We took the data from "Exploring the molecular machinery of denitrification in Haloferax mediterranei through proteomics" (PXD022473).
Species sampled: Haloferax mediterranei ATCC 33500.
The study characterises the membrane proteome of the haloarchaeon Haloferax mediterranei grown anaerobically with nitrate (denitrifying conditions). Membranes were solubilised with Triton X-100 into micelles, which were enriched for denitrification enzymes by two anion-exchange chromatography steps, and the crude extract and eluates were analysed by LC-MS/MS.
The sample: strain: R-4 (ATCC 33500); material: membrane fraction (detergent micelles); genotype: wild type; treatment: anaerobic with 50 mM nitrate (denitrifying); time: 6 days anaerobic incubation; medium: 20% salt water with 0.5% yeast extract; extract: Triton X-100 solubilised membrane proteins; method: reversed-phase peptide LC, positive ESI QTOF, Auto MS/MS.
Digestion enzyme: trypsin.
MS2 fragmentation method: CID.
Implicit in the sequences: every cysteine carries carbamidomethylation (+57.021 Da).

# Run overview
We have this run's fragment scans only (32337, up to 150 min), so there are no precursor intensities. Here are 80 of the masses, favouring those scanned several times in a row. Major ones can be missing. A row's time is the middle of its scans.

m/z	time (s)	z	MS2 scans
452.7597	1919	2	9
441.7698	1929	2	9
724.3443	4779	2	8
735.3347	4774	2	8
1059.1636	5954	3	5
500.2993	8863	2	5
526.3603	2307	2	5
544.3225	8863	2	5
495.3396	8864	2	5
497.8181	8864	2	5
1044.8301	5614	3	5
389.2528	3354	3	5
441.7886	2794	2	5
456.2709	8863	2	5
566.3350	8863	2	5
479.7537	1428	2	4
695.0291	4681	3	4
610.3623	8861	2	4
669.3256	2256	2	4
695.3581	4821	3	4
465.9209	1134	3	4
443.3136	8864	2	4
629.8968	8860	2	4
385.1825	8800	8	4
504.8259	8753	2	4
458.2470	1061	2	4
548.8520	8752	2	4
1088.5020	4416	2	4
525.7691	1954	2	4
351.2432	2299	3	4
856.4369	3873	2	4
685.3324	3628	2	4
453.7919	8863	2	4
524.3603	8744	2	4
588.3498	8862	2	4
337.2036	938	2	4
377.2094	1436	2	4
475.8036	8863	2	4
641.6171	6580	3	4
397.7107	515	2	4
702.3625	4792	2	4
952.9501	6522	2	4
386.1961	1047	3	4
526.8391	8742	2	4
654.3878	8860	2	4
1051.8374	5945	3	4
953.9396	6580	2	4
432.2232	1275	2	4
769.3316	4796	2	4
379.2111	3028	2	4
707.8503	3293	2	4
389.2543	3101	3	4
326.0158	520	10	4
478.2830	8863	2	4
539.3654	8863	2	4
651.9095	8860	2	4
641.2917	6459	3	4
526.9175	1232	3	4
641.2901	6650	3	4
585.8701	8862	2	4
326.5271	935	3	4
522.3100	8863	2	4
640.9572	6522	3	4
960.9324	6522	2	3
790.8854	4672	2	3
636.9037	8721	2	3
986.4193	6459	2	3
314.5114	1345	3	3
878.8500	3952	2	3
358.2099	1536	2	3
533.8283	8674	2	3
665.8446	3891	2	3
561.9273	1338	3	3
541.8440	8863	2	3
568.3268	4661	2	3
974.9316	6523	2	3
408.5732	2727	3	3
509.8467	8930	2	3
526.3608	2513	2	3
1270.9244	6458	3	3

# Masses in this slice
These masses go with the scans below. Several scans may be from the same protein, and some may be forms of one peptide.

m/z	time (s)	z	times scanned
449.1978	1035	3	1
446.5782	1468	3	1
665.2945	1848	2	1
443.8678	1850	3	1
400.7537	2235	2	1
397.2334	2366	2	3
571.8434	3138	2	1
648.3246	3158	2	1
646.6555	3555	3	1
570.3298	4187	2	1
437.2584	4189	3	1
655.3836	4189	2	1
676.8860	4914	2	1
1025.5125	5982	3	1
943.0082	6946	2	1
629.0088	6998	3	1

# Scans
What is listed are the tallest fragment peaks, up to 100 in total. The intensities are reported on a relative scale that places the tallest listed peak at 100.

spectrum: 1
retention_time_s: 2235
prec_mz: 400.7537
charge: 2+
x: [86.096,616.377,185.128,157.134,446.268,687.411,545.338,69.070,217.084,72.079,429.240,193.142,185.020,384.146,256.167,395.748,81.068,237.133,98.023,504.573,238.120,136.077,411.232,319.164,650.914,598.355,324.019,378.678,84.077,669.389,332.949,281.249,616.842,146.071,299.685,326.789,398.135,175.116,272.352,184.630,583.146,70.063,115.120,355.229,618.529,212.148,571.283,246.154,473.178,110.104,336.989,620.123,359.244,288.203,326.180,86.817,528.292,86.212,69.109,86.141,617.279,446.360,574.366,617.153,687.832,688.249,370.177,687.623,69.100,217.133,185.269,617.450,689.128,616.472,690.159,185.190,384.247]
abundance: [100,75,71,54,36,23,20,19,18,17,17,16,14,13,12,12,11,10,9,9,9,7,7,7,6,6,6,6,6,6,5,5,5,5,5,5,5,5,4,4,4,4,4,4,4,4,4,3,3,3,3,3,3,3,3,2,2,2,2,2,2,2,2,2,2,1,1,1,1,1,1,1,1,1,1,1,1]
Peak identities:
175.116 y1
288.203 y2
446.268 y4
545.338 y5
616.377 y6
687.411 y7
185.128 b2
256.167 b3
355.229 b4
429.240 y4-NH3
299.685 y6-H2O++
157.134 a2
72.079 imm V
86.096 imm L/I
Candidate peptides:
1. IAAVTGLR - 0.98

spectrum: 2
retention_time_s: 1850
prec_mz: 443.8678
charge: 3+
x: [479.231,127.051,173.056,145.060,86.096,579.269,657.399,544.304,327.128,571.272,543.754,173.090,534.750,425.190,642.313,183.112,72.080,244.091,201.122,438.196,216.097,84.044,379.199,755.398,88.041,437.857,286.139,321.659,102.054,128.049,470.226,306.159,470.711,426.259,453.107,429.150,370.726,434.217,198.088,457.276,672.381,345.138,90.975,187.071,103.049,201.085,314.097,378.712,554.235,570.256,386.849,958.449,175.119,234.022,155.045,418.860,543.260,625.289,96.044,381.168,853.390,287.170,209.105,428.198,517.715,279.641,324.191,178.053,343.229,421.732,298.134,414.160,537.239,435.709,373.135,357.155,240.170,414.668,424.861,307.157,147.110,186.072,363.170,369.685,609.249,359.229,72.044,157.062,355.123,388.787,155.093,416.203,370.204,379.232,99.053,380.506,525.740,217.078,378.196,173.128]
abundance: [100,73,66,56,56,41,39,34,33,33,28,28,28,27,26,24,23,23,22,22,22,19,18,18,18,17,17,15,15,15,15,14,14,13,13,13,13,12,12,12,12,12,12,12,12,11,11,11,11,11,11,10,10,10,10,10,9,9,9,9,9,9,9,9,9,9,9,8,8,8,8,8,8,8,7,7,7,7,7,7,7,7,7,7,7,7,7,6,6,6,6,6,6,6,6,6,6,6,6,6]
Peak identities:
175.119 y1
306.159 y2
434.217 y3
571.272 y4
286.139 y4++
642.313 y5
321.659 y5++
755.398 y6
378.196 y6++
435.709 y7++
479.231 y8++
543.754 y9++
579.269 y10++
424.861 y11+++
173.056 b2
244.091 b3
373.135 b4
416.203 y3-H2O
625.289 y5-NH3
369.685 y6-NH3++
853.390 y7-NH3
470.226 y8-H2O++
470.711 y8-NH3++
534.750 y9-H2O++
570.256 y10-H2O++
155.045 b2-H2O
355.123 b4-H2O
145.060 a2
216.097 a3
345.138 a4
437.857 prec-H2O+++
438.196 prec-NH3+++
173.090 internal AE-CO
187.071 internal DA
201.085 internal AE
84.044 imm E-H2O
86.096 imm L/I
102.054 imm E
Candidate peptides:
1. GDAESDLAHQMR - 0.99

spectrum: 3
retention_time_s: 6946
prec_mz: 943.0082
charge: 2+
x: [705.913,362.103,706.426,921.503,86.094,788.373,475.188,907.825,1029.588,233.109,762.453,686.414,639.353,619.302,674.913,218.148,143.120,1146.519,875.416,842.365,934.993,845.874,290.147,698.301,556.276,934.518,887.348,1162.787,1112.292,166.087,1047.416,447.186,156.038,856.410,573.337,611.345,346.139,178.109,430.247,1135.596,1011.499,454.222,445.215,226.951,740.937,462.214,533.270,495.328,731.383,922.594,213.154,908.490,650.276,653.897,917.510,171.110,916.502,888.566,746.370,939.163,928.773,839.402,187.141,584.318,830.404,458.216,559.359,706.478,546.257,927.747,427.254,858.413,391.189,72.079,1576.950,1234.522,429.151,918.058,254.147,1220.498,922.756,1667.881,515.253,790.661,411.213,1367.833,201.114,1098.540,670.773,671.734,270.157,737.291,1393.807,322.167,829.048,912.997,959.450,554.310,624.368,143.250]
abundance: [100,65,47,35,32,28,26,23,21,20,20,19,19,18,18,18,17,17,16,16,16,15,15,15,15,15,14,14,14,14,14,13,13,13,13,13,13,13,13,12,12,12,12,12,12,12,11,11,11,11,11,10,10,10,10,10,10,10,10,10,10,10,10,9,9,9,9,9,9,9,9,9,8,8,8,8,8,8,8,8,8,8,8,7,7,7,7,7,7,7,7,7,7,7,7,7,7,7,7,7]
Peak identities:
218.148 y2
573.337 y5
686.414 y6
916.502 y8
1029.588 y9
705.913 y12++
762.453 y13++
362.103 b3
475.188 b4
856.410 b7
1098.540 b9
1667.881 b14
1393.807 y12-NH3
839.402 b7-NH3
447.186 a4
495.328 internal LPK[Carbamyl]L
624.368 internal PK[Carbamyl]LIE
72.079 imm V
86.094 imm L/I
917.510 y8 isotope
Candidate peptides:
1. MDDLPK[Carbamyl]LIETLQQVAK - 0.85

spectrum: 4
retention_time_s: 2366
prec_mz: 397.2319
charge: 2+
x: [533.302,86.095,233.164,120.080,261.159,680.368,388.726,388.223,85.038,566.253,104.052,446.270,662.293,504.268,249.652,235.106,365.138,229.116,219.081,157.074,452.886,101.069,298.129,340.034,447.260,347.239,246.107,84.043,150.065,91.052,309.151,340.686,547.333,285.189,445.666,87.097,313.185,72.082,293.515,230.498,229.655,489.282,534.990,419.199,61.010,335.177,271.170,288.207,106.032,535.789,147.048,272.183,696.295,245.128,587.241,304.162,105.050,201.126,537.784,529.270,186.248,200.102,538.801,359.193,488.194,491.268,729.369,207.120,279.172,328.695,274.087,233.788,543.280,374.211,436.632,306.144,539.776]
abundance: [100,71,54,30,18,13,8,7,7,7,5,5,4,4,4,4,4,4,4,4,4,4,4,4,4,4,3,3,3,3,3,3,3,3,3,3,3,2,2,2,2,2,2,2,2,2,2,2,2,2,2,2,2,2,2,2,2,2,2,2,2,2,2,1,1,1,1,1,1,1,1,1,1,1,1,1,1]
Peak identities:
446.270 y4
533.302 y5
680.368 y6
340.686 y6++
261.159 b2
233.164 a2
388.223 prec-H2O++
235.106 internal FS
246.107 internal SGT
359.193 internal SGTI
86.095 imm L/I
120.080 imm F
87.097 imm L/I isotope
Candidate peptides:
1. LFSGTIR - 0.90

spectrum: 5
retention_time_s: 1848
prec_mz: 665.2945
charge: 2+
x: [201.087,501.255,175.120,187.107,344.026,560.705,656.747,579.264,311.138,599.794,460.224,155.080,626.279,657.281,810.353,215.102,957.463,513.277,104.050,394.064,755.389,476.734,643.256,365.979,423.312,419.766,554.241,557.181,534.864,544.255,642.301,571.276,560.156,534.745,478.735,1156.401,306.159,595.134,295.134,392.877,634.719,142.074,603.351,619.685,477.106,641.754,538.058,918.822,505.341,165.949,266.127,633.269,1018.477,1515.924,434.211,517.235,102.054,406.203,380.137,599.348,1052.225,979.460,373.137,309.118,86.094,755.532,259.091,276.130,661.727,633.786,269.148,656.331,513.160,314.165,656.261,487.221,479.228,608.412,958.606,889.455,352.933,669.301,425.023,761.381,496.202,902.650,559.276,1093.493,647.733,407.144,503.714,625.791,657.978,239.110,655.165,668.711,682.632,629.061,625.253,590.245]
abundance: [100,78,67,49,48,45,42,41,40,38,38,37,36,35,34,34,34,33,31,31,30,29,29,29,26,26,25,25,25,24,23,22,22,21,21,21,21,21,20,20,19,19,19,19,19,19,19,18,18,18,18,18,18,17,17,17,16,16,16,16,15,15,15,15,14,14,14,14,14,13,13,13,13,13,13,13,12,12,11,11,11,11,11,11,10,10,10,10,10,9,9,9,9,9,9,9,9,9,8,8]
The same neutral mass as scan 2, at another charge and at about the same time. Recurring here: scan 2's y1, y2, y3, y4, y5, y6, y8++ and y10++.
Peak identities:
175.120 y1
306.159 y2
434.211 y3
571.276 y4
642.301 y5
755.389 y6
957.463 y8
479.228 y8++
579.264 y10++
373.137 b4
554.241 y4-NH3
534.745 y9-H2O++
557.181 b6-H2O
503.714 b10-H2O++
86.094 imm L/I
102.054 imm E
104.050 imm M
Candidate peptides:
1. GDAESDLAHQMR - 0.99

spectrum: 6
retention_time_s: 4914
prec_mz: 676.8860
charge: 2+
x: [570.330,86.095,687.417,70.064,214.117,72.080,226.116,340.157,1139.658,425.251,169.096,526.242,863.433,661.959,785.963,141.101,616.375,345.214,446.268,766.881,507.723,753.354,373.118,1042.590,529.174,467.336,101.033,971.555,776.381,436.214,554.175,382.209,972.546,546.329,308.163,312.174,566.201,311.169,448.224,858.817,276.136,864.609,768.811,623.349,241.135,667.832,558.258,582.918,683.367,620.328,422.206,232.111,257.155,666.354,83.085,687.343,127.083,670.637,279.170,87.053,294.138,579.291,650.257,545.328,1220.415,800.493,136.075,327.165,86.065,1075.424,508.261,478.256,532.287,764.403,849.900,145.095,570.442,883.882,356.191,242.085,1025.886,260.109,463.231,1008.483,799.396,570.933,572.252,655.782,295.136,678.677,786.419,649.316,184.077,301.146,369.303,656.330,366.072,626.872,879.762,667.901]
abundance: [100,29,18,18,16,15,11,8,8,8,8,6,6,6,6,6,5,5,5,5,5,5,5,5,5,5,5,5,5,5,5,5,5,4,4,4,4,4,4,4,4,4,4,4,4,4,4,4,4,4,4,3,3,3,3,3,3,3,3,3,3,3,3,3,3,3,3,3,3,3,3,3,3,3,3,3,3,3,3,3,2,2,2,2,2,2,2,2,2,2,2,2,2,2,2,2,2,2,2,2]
Relative to scan 1, this peptide measures about 552.26 Da heavier. Shared peaks include scan 1's y4, y5, y6 and y7.
Peak identities:
446.268 y4
545.328 y5
616.375 y6
687.417 y7
800.493 y8
971.555 y10
1042.590 y11
1139.658 y12
570.330 y12++
626.872 y13++
101.033 b1
214.117 b2
311.169 b3
382.209 b4
666.354 b7
649.316 b7-NH3
141.101 internal PA-CO
169.096 internal PA
226.116 internal PAG
340.157 internal PAGN
356.191 internal AGNI
70.064 imm P
72.080 imm V
86.095 imm L/I
Candidate peptides:
1. [Carbamyl]-GIPAGNIAAVTGLR - 0.85

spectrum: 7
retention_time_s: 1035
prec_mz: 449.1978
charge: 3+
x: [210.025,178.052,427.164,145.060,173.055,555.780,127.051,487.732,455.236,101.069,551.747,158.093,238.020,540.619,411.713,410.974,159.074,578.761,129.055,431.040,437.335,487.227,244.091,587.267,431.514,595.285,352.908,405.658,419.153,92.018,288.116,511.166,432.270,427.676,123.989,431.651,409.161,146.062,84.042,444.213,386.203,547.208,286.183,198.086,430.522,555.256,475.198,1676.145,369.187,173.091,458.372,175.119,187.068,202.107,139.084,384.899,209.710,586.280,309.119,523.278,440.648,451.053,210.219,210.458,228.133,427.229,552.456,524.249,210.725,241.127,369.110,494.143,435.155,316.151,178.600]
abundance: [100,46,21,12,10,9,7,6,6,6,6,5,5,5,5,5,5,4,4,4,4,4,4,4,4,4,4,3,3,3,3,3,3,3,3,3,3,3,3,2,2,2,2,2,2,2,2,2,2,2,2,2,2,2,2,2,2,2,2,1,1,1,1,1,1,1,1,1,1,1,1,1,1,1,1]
Against scan 2, this peptide measures about 15.99 Da heavier. The peaks in common include scan 2's b2, b3 and y1. Shifted by that mass, divided by the ion's charge: scan 2's y4 to 587.267, y8++ to 487.227, y9++ to 551.747.
Peak identities:
175.119 y1
587.267 y4
386.203 y6++
487.227 y8++
551.747 y9++
173.055 b2
244.091 b3
158.093 y1-NH3
578.761 y10-NH3++
145.060 a2
101.069 imm Q
146.062 a2 isotope
Candidate peptides:
1. GDAESDLAHQM[Oxidation]R - 0.90

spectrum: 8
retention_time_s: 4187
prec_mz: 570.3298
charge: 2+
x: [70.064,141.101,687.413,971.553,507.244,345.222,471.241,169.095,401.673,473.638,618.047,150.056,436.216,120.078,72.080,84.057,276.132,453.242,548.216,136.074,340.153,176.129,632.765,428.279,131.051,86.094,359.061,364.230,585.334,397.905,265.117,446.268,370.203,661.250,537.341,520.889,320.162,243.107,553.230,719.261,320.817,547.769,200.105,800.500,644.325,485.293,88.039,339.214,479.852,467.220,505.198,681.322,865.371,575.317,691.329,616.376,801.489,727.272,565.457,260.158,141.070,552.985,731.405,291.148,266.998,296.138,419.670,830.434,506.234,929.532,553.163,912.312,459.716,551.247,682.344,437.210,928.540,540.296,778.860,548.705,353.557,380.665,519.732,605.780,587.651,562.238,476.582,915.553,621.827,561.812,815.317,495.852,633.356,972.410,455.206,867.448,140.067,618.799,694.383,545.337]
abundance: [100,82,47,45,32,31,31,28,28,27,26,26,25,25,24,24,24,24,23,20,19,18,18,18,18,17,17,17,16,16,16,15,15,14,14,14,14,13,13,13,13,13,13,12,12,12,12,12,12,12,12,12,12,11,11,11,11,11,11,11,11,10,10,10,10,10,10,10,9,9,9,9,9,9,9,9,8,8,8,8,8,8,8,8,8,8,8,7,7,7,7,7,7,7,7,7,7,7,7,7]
Against scan 1, this peptide measures about 339.15 Da heavier. The peaks in common include that scan's y4, y5, y6 and y7. Shifted by that mass: that scan's b4 to 694.383 (b8 here).
Peak identities:
345.222 y3
446.268 y4
545.337 y5
616.376 y6
687.413 y7
800.500 y8
971.553 y10
169.095 b2
340.153 b4
453.242 b5
694.383 b8
436.216 b5-NH3
507.244 b6-NH3
141.101 a2
561.812 prec-NH3++
243.107 internal AGN
370.203 internal NIAA
70.064 imm P
72.080 imm V
86.094 imm L/I
Candidate peptides:
1. PAGNIAAVTGLR - 0.99

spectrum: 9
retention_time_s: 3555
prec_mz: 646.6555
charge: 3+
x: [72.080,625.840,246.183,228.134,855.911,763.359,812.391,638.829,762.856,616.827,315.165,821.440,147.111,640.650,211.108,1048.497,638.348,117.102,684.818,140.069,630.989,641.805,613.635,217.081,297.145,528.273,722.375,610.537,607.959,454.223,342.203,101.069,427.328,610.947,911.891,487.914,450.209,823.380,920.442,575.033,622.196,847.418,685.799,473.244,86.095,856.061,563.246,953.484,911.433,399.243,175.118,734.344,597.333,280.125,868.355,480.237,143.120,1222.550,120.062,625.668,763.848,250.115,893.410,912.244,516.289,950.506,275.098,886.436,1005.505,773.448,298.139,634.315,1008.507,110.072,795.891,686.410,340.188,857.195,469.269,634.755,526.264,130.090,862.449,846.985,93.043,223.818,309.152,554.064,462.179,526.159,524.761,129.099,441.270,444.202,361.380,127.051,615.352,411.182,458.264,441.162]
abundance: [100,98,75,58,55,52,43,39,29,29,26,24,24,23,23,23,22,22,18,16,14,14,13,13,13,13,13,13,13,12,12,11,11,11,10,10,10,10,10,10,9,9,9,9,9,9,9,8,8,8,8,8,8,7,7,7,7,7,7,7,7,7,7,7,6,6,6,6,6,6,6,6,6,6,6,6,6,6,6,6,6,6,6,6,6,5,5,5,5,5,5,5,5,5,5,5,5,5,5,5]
Peak identities:
175.118 y1
684.818 y11++
734.344 y12++
762.856 y13++
812.391 y14++
855.911 y15++
228.134 b2
315.165 b3
911.433 y16-NH3++
211.108 b2-NH3
298.139 b3-NH3
454.223 b5-NH3
640.650 prec-H2O+++
528.273 internal REEL
72.080 imm V
86.095 imm L/I
101.069 imm Q
763.359 y13++ isotope
Candidate peptides:
1. VQSVGVFMGSEREELDR - 0.90

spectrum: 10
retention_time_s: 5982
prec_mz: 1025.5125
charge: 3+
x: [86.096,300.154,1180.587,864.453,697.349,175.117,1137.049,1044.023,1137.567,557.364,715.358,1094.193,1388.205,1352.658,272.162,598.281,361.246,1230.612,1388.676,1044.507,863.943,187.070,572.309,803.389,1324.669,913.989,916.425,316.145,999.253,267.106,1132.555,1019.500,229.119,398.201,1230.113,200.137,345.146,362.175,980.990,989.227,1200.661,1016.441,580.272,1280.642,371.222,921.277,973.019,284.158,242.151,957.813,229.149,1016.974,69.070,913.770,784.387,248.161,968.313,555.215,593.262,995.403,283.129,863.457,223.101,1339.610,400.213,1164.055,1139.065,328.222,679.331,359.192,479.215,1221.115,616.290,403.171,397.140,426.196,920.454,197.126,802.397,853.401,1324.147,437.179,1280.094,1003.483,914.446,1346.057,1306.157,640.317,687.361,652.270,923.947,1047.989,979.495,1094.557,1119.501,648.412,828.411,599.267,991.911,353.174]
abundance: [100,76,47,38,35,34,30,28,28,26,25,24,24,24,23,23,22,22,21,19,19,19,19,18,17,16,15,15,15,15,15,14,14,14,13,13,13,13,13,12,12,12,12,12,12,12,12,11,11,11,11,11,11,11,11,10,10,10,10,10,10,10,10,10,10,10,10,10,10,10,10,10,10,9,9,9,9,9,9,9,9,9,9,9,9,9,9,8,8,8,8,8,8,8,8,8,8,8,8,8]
Peak identities:
248.161 y2
361.246 y3
557.364 y5
863.457 y15++
913.989 y16++
979.495 y17++
1044.023 y18++
1180.587 y21++
1230.113 y22++
1280.642 y23++
1324.147 y24++
1352.658 y25++
1388.205 y26++
187.070 b2
300.154 b3
616.290 b7
715.358 b8
802.397 b9
1221.115 y22-H2O++
598.281 b7-H2O
697.349 b8-H2O
784.387 b9-H2O
272.162 a3
687.361 a8
1019.500 prec-H2O+++
242.151 internal IAG
86.096 imm L/I
1230.612 y22++ isotope
Candidate peptides:
1. DAIAGSTVSSVEMTPFESIEHISEPVITK - 0.99

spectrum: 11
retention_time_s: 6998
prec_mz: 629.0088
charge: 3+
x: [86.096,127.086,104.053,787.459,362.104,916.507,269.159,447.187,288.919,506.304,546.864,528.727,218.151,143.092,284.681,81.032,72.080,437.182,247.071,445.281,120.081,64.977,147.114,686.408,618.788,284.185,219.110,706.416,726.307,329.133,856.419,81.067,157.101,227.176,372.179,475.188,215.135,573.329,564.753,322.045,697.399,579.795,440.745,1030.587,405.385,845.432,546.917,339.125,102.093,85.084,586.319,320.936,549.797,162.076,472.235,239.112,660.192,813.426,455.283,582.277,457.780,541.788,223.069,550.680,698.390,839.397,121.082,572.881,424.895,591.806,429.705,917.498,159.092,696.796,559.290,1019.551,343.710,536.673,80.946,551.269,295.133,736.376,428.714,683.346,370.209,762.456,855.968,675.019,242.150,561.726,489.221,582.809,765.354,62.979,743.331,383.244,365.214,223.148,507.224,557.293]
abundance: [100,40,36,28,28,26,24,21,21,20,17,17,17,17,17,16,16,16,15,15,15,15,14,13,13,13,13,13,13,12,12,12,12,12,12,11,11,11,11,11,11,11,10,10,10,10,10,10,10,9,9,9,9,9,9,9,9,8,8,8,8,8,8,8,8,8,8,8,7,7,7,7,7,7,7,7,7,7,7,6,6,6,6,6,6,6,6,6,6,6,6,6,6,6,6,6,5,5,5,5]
The same neutral mass as scan 3, at another charge. The peaks in common include that scan's b3, b4, b7, y2, y5, y6, y8 and y13++.
Peak identities:
147.114 y1
218.151 y2
445.281 y4
573.329 y5
686.408 y6
343.710 y6++
787.459 y7
916.507 y8
762.456 y13++
247.071 b2
362.104 b3
475.188 b4
743.331 b6
372.179 b6++
856.419 b7
428.714 b7++
506.304 y9-H2O++
697.399 y12-NH3++
726.307 b6-NH3
839.397 b7-NH3
447.187 a4
370.209 internal LQQ
472.235 internal ETLQ
72.080 imm V
86.096 imm L/I
104.053 imm M
Candidate peptides:
1. MDDLPK[Carbamyl]LIETLQQVAK - 0.90

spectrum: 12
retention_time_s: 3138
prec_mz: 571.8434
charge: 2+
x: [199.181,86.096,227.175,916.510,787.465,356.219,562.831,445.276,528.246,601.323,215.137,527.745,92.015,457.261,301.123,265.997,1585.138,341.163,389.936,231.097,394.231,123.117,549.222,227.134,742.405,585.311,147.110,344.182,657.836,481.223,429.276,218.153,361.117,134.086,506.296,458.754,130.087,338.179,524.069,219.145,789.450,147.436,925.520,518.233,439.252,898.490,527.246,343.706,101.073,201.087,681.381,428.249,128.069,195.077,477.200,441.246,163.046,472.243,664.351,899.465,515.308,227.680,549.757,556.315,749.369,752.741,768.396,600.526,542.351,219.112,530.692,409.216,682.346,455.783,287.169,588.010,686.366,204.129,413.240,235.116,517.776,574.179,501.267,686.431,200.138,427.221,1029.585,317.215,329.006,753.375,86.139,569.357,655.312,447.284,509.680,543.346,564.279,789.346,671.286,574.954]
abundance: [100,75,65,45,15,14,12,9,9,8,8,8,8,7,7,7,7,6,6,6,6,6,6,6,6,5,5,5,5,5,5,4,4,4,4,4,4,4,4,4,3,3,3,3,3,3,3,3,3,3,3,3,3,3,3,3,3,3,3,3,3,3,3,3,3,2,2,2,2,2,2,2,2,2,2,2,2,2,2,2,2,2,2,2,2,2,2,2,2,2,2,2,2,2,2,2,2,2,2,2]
Compared with scan 3, the neutral mass is about 742.33 Da lighter. The peaks in common include scan 3's y2, y6, y8 and y9. Shifted by that mass: scan 3's b9 to 356.219 (b3 here).
Peak identities:
147.110 y1
218.153 y2
317.215 y3
445.276 y4
287.169 y5++
686.431 y6
343.706 y6++
787.465 y7
394.231 y7++
916.510 y8
458.754 y8++
1029.585 y9
515.308 y9++
227.175 b2
356.219 b3
457.261 b4
925.520 b8
130.087 y1-NH3
200.138 y2-H2O
428.249 y4-NH3
556.315 y5-NH3
898.490 y8-H2O
899.465 y8-NH3
506.296 y9-H2O++
439.252 b4-H2O
681.381 b6-NH3
199.181 a2
562.831 prec-H2O++
215.137 internal TL
231.097 internal ET
344.182 internal IET
86.096 imm L/I
Candidate peptides:
1. LIETLQQVAK - 0.99

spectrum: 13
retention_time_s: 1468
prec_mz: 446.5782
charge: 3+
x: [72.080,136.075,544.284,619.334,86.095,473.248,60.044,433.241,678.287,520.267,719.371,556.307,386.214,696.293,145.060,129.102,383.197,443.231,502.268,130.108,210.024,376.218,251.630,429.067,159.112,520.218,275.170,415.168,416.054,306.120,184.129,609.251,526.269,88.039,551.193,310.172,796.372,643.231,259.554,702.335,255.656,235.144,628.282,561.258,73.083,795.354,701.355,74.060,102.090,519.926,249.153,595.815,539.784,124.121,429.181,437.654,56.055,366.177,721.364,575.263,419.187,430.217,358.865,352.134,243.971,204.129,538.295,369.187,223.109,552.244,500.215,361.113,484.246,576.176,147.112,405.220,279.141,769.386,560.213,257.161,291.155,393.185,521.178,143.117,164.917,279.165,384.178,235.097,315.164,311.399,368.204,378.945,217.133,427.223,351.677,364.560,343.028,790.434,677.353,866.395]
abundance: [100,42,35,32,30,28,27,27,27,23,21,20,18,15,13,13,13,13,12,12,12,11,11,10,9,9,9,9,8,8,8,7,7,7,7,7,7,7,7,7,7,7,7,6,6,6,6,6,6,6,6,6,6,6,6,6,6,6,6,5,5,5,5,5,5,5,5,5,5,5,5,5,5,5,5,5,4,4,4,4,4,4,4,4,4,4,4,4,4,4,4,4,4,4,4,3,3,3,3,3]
Peak identities:
147.112 y1
74.060 y1++
275.170 y3
376.218 y4
433.241 y5
520.267 y6
619.334 y7
310.172 y7++
443.231 b4
556.307 b5
719.371 b6
129.102 y1-H2O
257.161 y3-H2O
502.268 y6-H2O
251.630 y6-H2O++
383.197 y8-NH3++
538.295 b5-H2O
701.355 b6-H2O
702.335 b6-NH3
351.677 b6-NH3++
145.060 internal SG
60.044 imm S
72.080 imm V
86.095 imm L/I
136.075 imm Y
73.083 imm V isotope
Candidate peptides:
1. KGQELYVSGTAGK - 0.90
Likely also present: DHLDAGSVASPNR (3+), giving b3 366.177, y3 386.214, y4 473.248, y5 544.284, b7 696.293, b9 866.395

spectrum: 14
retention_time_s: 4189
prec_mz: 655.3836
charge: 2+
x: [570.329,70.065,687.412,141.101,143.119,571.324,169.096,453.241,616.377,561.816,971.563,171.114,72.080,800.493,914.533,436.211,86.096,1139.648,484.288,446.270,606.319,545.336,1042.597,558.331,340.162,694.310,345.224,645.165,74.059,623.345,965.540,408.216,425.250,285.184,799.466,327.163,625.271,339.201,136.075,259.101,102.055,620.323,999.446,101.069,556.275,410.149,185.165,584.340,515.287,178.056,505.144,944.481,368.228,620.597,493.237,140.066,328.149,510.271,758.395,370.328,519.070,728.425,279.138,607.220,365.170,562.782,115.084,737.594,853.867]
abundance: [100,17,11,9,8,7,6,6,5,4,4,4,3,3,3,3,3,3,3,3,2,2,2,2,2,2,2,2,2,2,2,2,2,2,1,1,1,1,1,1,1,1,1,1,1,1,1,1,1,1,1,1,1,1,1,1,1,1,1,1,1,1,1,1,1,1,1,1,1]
Relative to scan 6, this peptide measures about 43.00 Da lighter. Shared peaks include that scan's y5, y6, y7, y8, y10, y11, y12 and y12++. Shifted by that mass: scan 6's b2 to 171.114, b4 to 339.201, b7 to 623.345.
Peak identities:
345.224 y3
446.270 y4
545.336 y5
616.377 y6
687.412 y7
800.493 y8
914.533 y9
971.563 y10
1042.597 y11
1139.648 y12
570.329 y12++
171.114 b2
339.201 b4
510.271 b6
623.345 b7
965.540 b11
561.816 y12-NH3++
493.237 b6-NH3
606.319 b7-NH3
143.119 a2
141.101 internal PA-CO
169.096 internal PA
340.162 internal PAGN
453.241 internal PAGNI
70.065 imm P
72.080 imm V
74.059 imm T
86.096 imm L/I
Candidate peptides:
1. GIPAGNIAAVTGLR - 0.99

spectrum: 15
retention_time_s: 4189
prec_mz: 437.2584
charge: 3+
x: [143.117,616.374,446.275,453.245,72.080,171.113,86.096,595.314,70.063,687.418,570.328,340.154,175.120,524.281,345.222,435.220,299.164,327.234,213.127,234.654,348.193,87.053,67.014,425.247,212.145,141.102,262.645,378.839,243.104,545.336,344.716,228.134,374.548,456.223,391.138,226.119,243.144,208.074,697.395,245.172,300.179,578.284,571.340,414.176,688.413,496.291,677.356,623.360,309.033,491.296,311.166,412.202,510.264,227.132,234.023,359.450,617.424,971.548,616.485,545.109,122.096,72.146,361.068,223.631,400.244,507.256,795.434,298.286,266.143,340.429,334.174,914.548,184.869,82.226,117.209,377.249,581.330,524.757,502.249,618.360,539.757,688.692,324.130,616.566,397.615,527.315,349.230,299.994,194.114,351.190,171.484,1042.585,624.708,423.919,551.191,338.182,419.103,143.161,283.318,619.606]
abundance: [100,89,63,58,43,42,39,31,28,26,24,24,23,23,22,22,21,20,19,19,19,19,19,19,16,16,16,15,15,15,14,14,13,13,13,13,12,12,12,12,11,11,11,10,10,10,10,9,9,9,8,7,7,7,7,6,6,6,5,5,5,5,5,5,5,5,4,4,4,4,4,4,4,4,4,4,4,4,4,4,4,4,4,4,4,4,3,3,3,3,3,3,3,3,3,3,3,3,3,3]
The same neutral mass as scan 14, in a different charge state and at about the same time. Shared peaks include scan 14's y4, y5, y6, y7, y9, y10, y11 and y12++.
Peak identities:
175.120 y1
345.222 y3
446.275 y4
545.336 y5
616.374 y6
687.418 y7
914.548 y9
971.548 y10
1042.585 y11
570.328 y12++
171.113 b2
510.264 b6
623.360 b7
300.179 y6-NH3++
618.360 y13-NH3++
677.356 b8-NH3
143.117 a2
226.119 internal PAG
228.134 internal NI
453.245 internal PAGNI
524.281 internal PAGNIA
70.063 imm P
72.080 imm V
86.096 imm L/I
Candidate peptides:
1. GIPAGNIAAVTGLR - 0.99

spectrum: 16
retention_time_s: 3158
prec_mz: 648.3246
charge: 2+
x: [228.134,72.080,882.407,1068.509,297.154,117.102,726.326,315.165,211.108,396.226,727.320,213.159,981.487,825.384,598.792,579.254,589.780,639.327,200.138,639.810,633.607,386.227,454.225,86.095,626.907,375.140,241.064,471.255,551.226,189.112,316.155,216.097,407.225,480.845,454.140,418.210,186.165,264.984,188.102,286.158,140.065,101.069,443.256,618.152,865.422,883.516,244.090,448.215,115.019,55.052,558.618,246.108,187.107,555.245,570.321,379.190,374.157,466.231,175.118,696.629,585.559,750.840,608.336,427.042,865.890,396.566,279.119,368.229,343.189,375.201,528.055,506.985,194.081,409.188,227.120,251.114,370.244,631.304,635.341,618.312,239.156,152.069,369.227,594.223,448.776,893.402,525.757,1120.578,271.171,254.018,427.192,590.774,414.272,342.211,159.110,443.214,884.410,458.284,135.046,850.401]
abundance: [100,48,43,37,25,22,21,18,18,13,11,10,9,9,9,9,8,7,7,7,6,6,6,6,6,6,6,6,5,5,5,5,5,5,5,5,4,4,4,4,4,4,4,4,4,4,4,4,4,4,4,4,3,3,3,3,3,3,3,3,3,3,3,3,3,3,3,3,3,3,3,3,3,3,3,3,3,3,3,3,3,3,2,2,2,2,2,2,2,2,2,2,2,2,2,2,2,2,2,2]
Relative to scan 9, the neutral mass is about 642.31 Da lighter. Recurring here: that scan's b2, b3 and y1.
Peak identities:
175.118 y1
448.215 y4
579.254 y5
726.326 y6
825.384 y7
882.407 y8
981.487 y9
1068.509 y10
598.792 y11++
228.134 b2
315.165 b3
471.255 b5
570.321 b6
525.757 y10-H2O++
589.780 y11-H2O++
211.108 b2-NH3
297.154 b3-H2O
396.226 b4-H2O
454.225 b5-NH3
200.138 a2
639.327 prec-H2O++
639.810 prec-NH3++
187.107 internal SV
188.102 internal QS-CO
216.097 internal QS
72.080 imm V
101.069 imm Q
Candidate peptides:
1. VQSVGVFMGSER - 0.99

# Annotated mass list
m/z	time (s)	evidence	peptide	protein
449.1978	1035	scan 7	GDAESDLAHQM[Oxidation]R	tef2
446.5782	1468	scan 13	KGQELYVSGTAGK	tef2
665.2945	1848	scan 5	GDAESDLAHQMR	tef2
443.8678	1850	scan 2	GDAESDLAHQMR	tef2
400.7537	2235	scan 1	IAAVTGLR	tef2
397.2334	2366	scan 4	LFSGTIR	tef2
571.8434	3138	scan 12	LIETLQQVAK	tef2
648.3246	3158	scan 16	VQSVGVFMGSER	tef2
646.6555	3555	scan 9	VQSVGVFMGSEREELDR	tef2
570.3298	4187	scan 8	PAGNIAAVTGLR	tef2
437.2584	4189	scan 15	GIPAGNIAAVTGLR	tef2
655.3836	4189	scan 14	GIPAGNIAAVTGLR	tef2
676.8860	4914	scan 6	[Carbamyl]-GIPAGNIAAVTGLR	tef2
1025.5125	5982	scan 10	DAIAGSTVSSVEMTPFESIEHISEPVITK	tef2
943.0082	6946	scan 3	MDDLPK[Carbamyl]LIETLQQVAK	tef2
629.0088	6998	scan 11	MDDLPK[Carbamyl]LIETLQQVAK	tef2

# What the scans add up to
- Scans 1, 2, 3, 4, 5, 6, 7, 8, 9, 10, 11, 12, 13, 14, 15 and 16: 11 peptides of Elongation factor 2 (tef2, I3R1H0). These scans cover residues 272-283, 312-331, 334-393 and 400-415 of its 727 residues.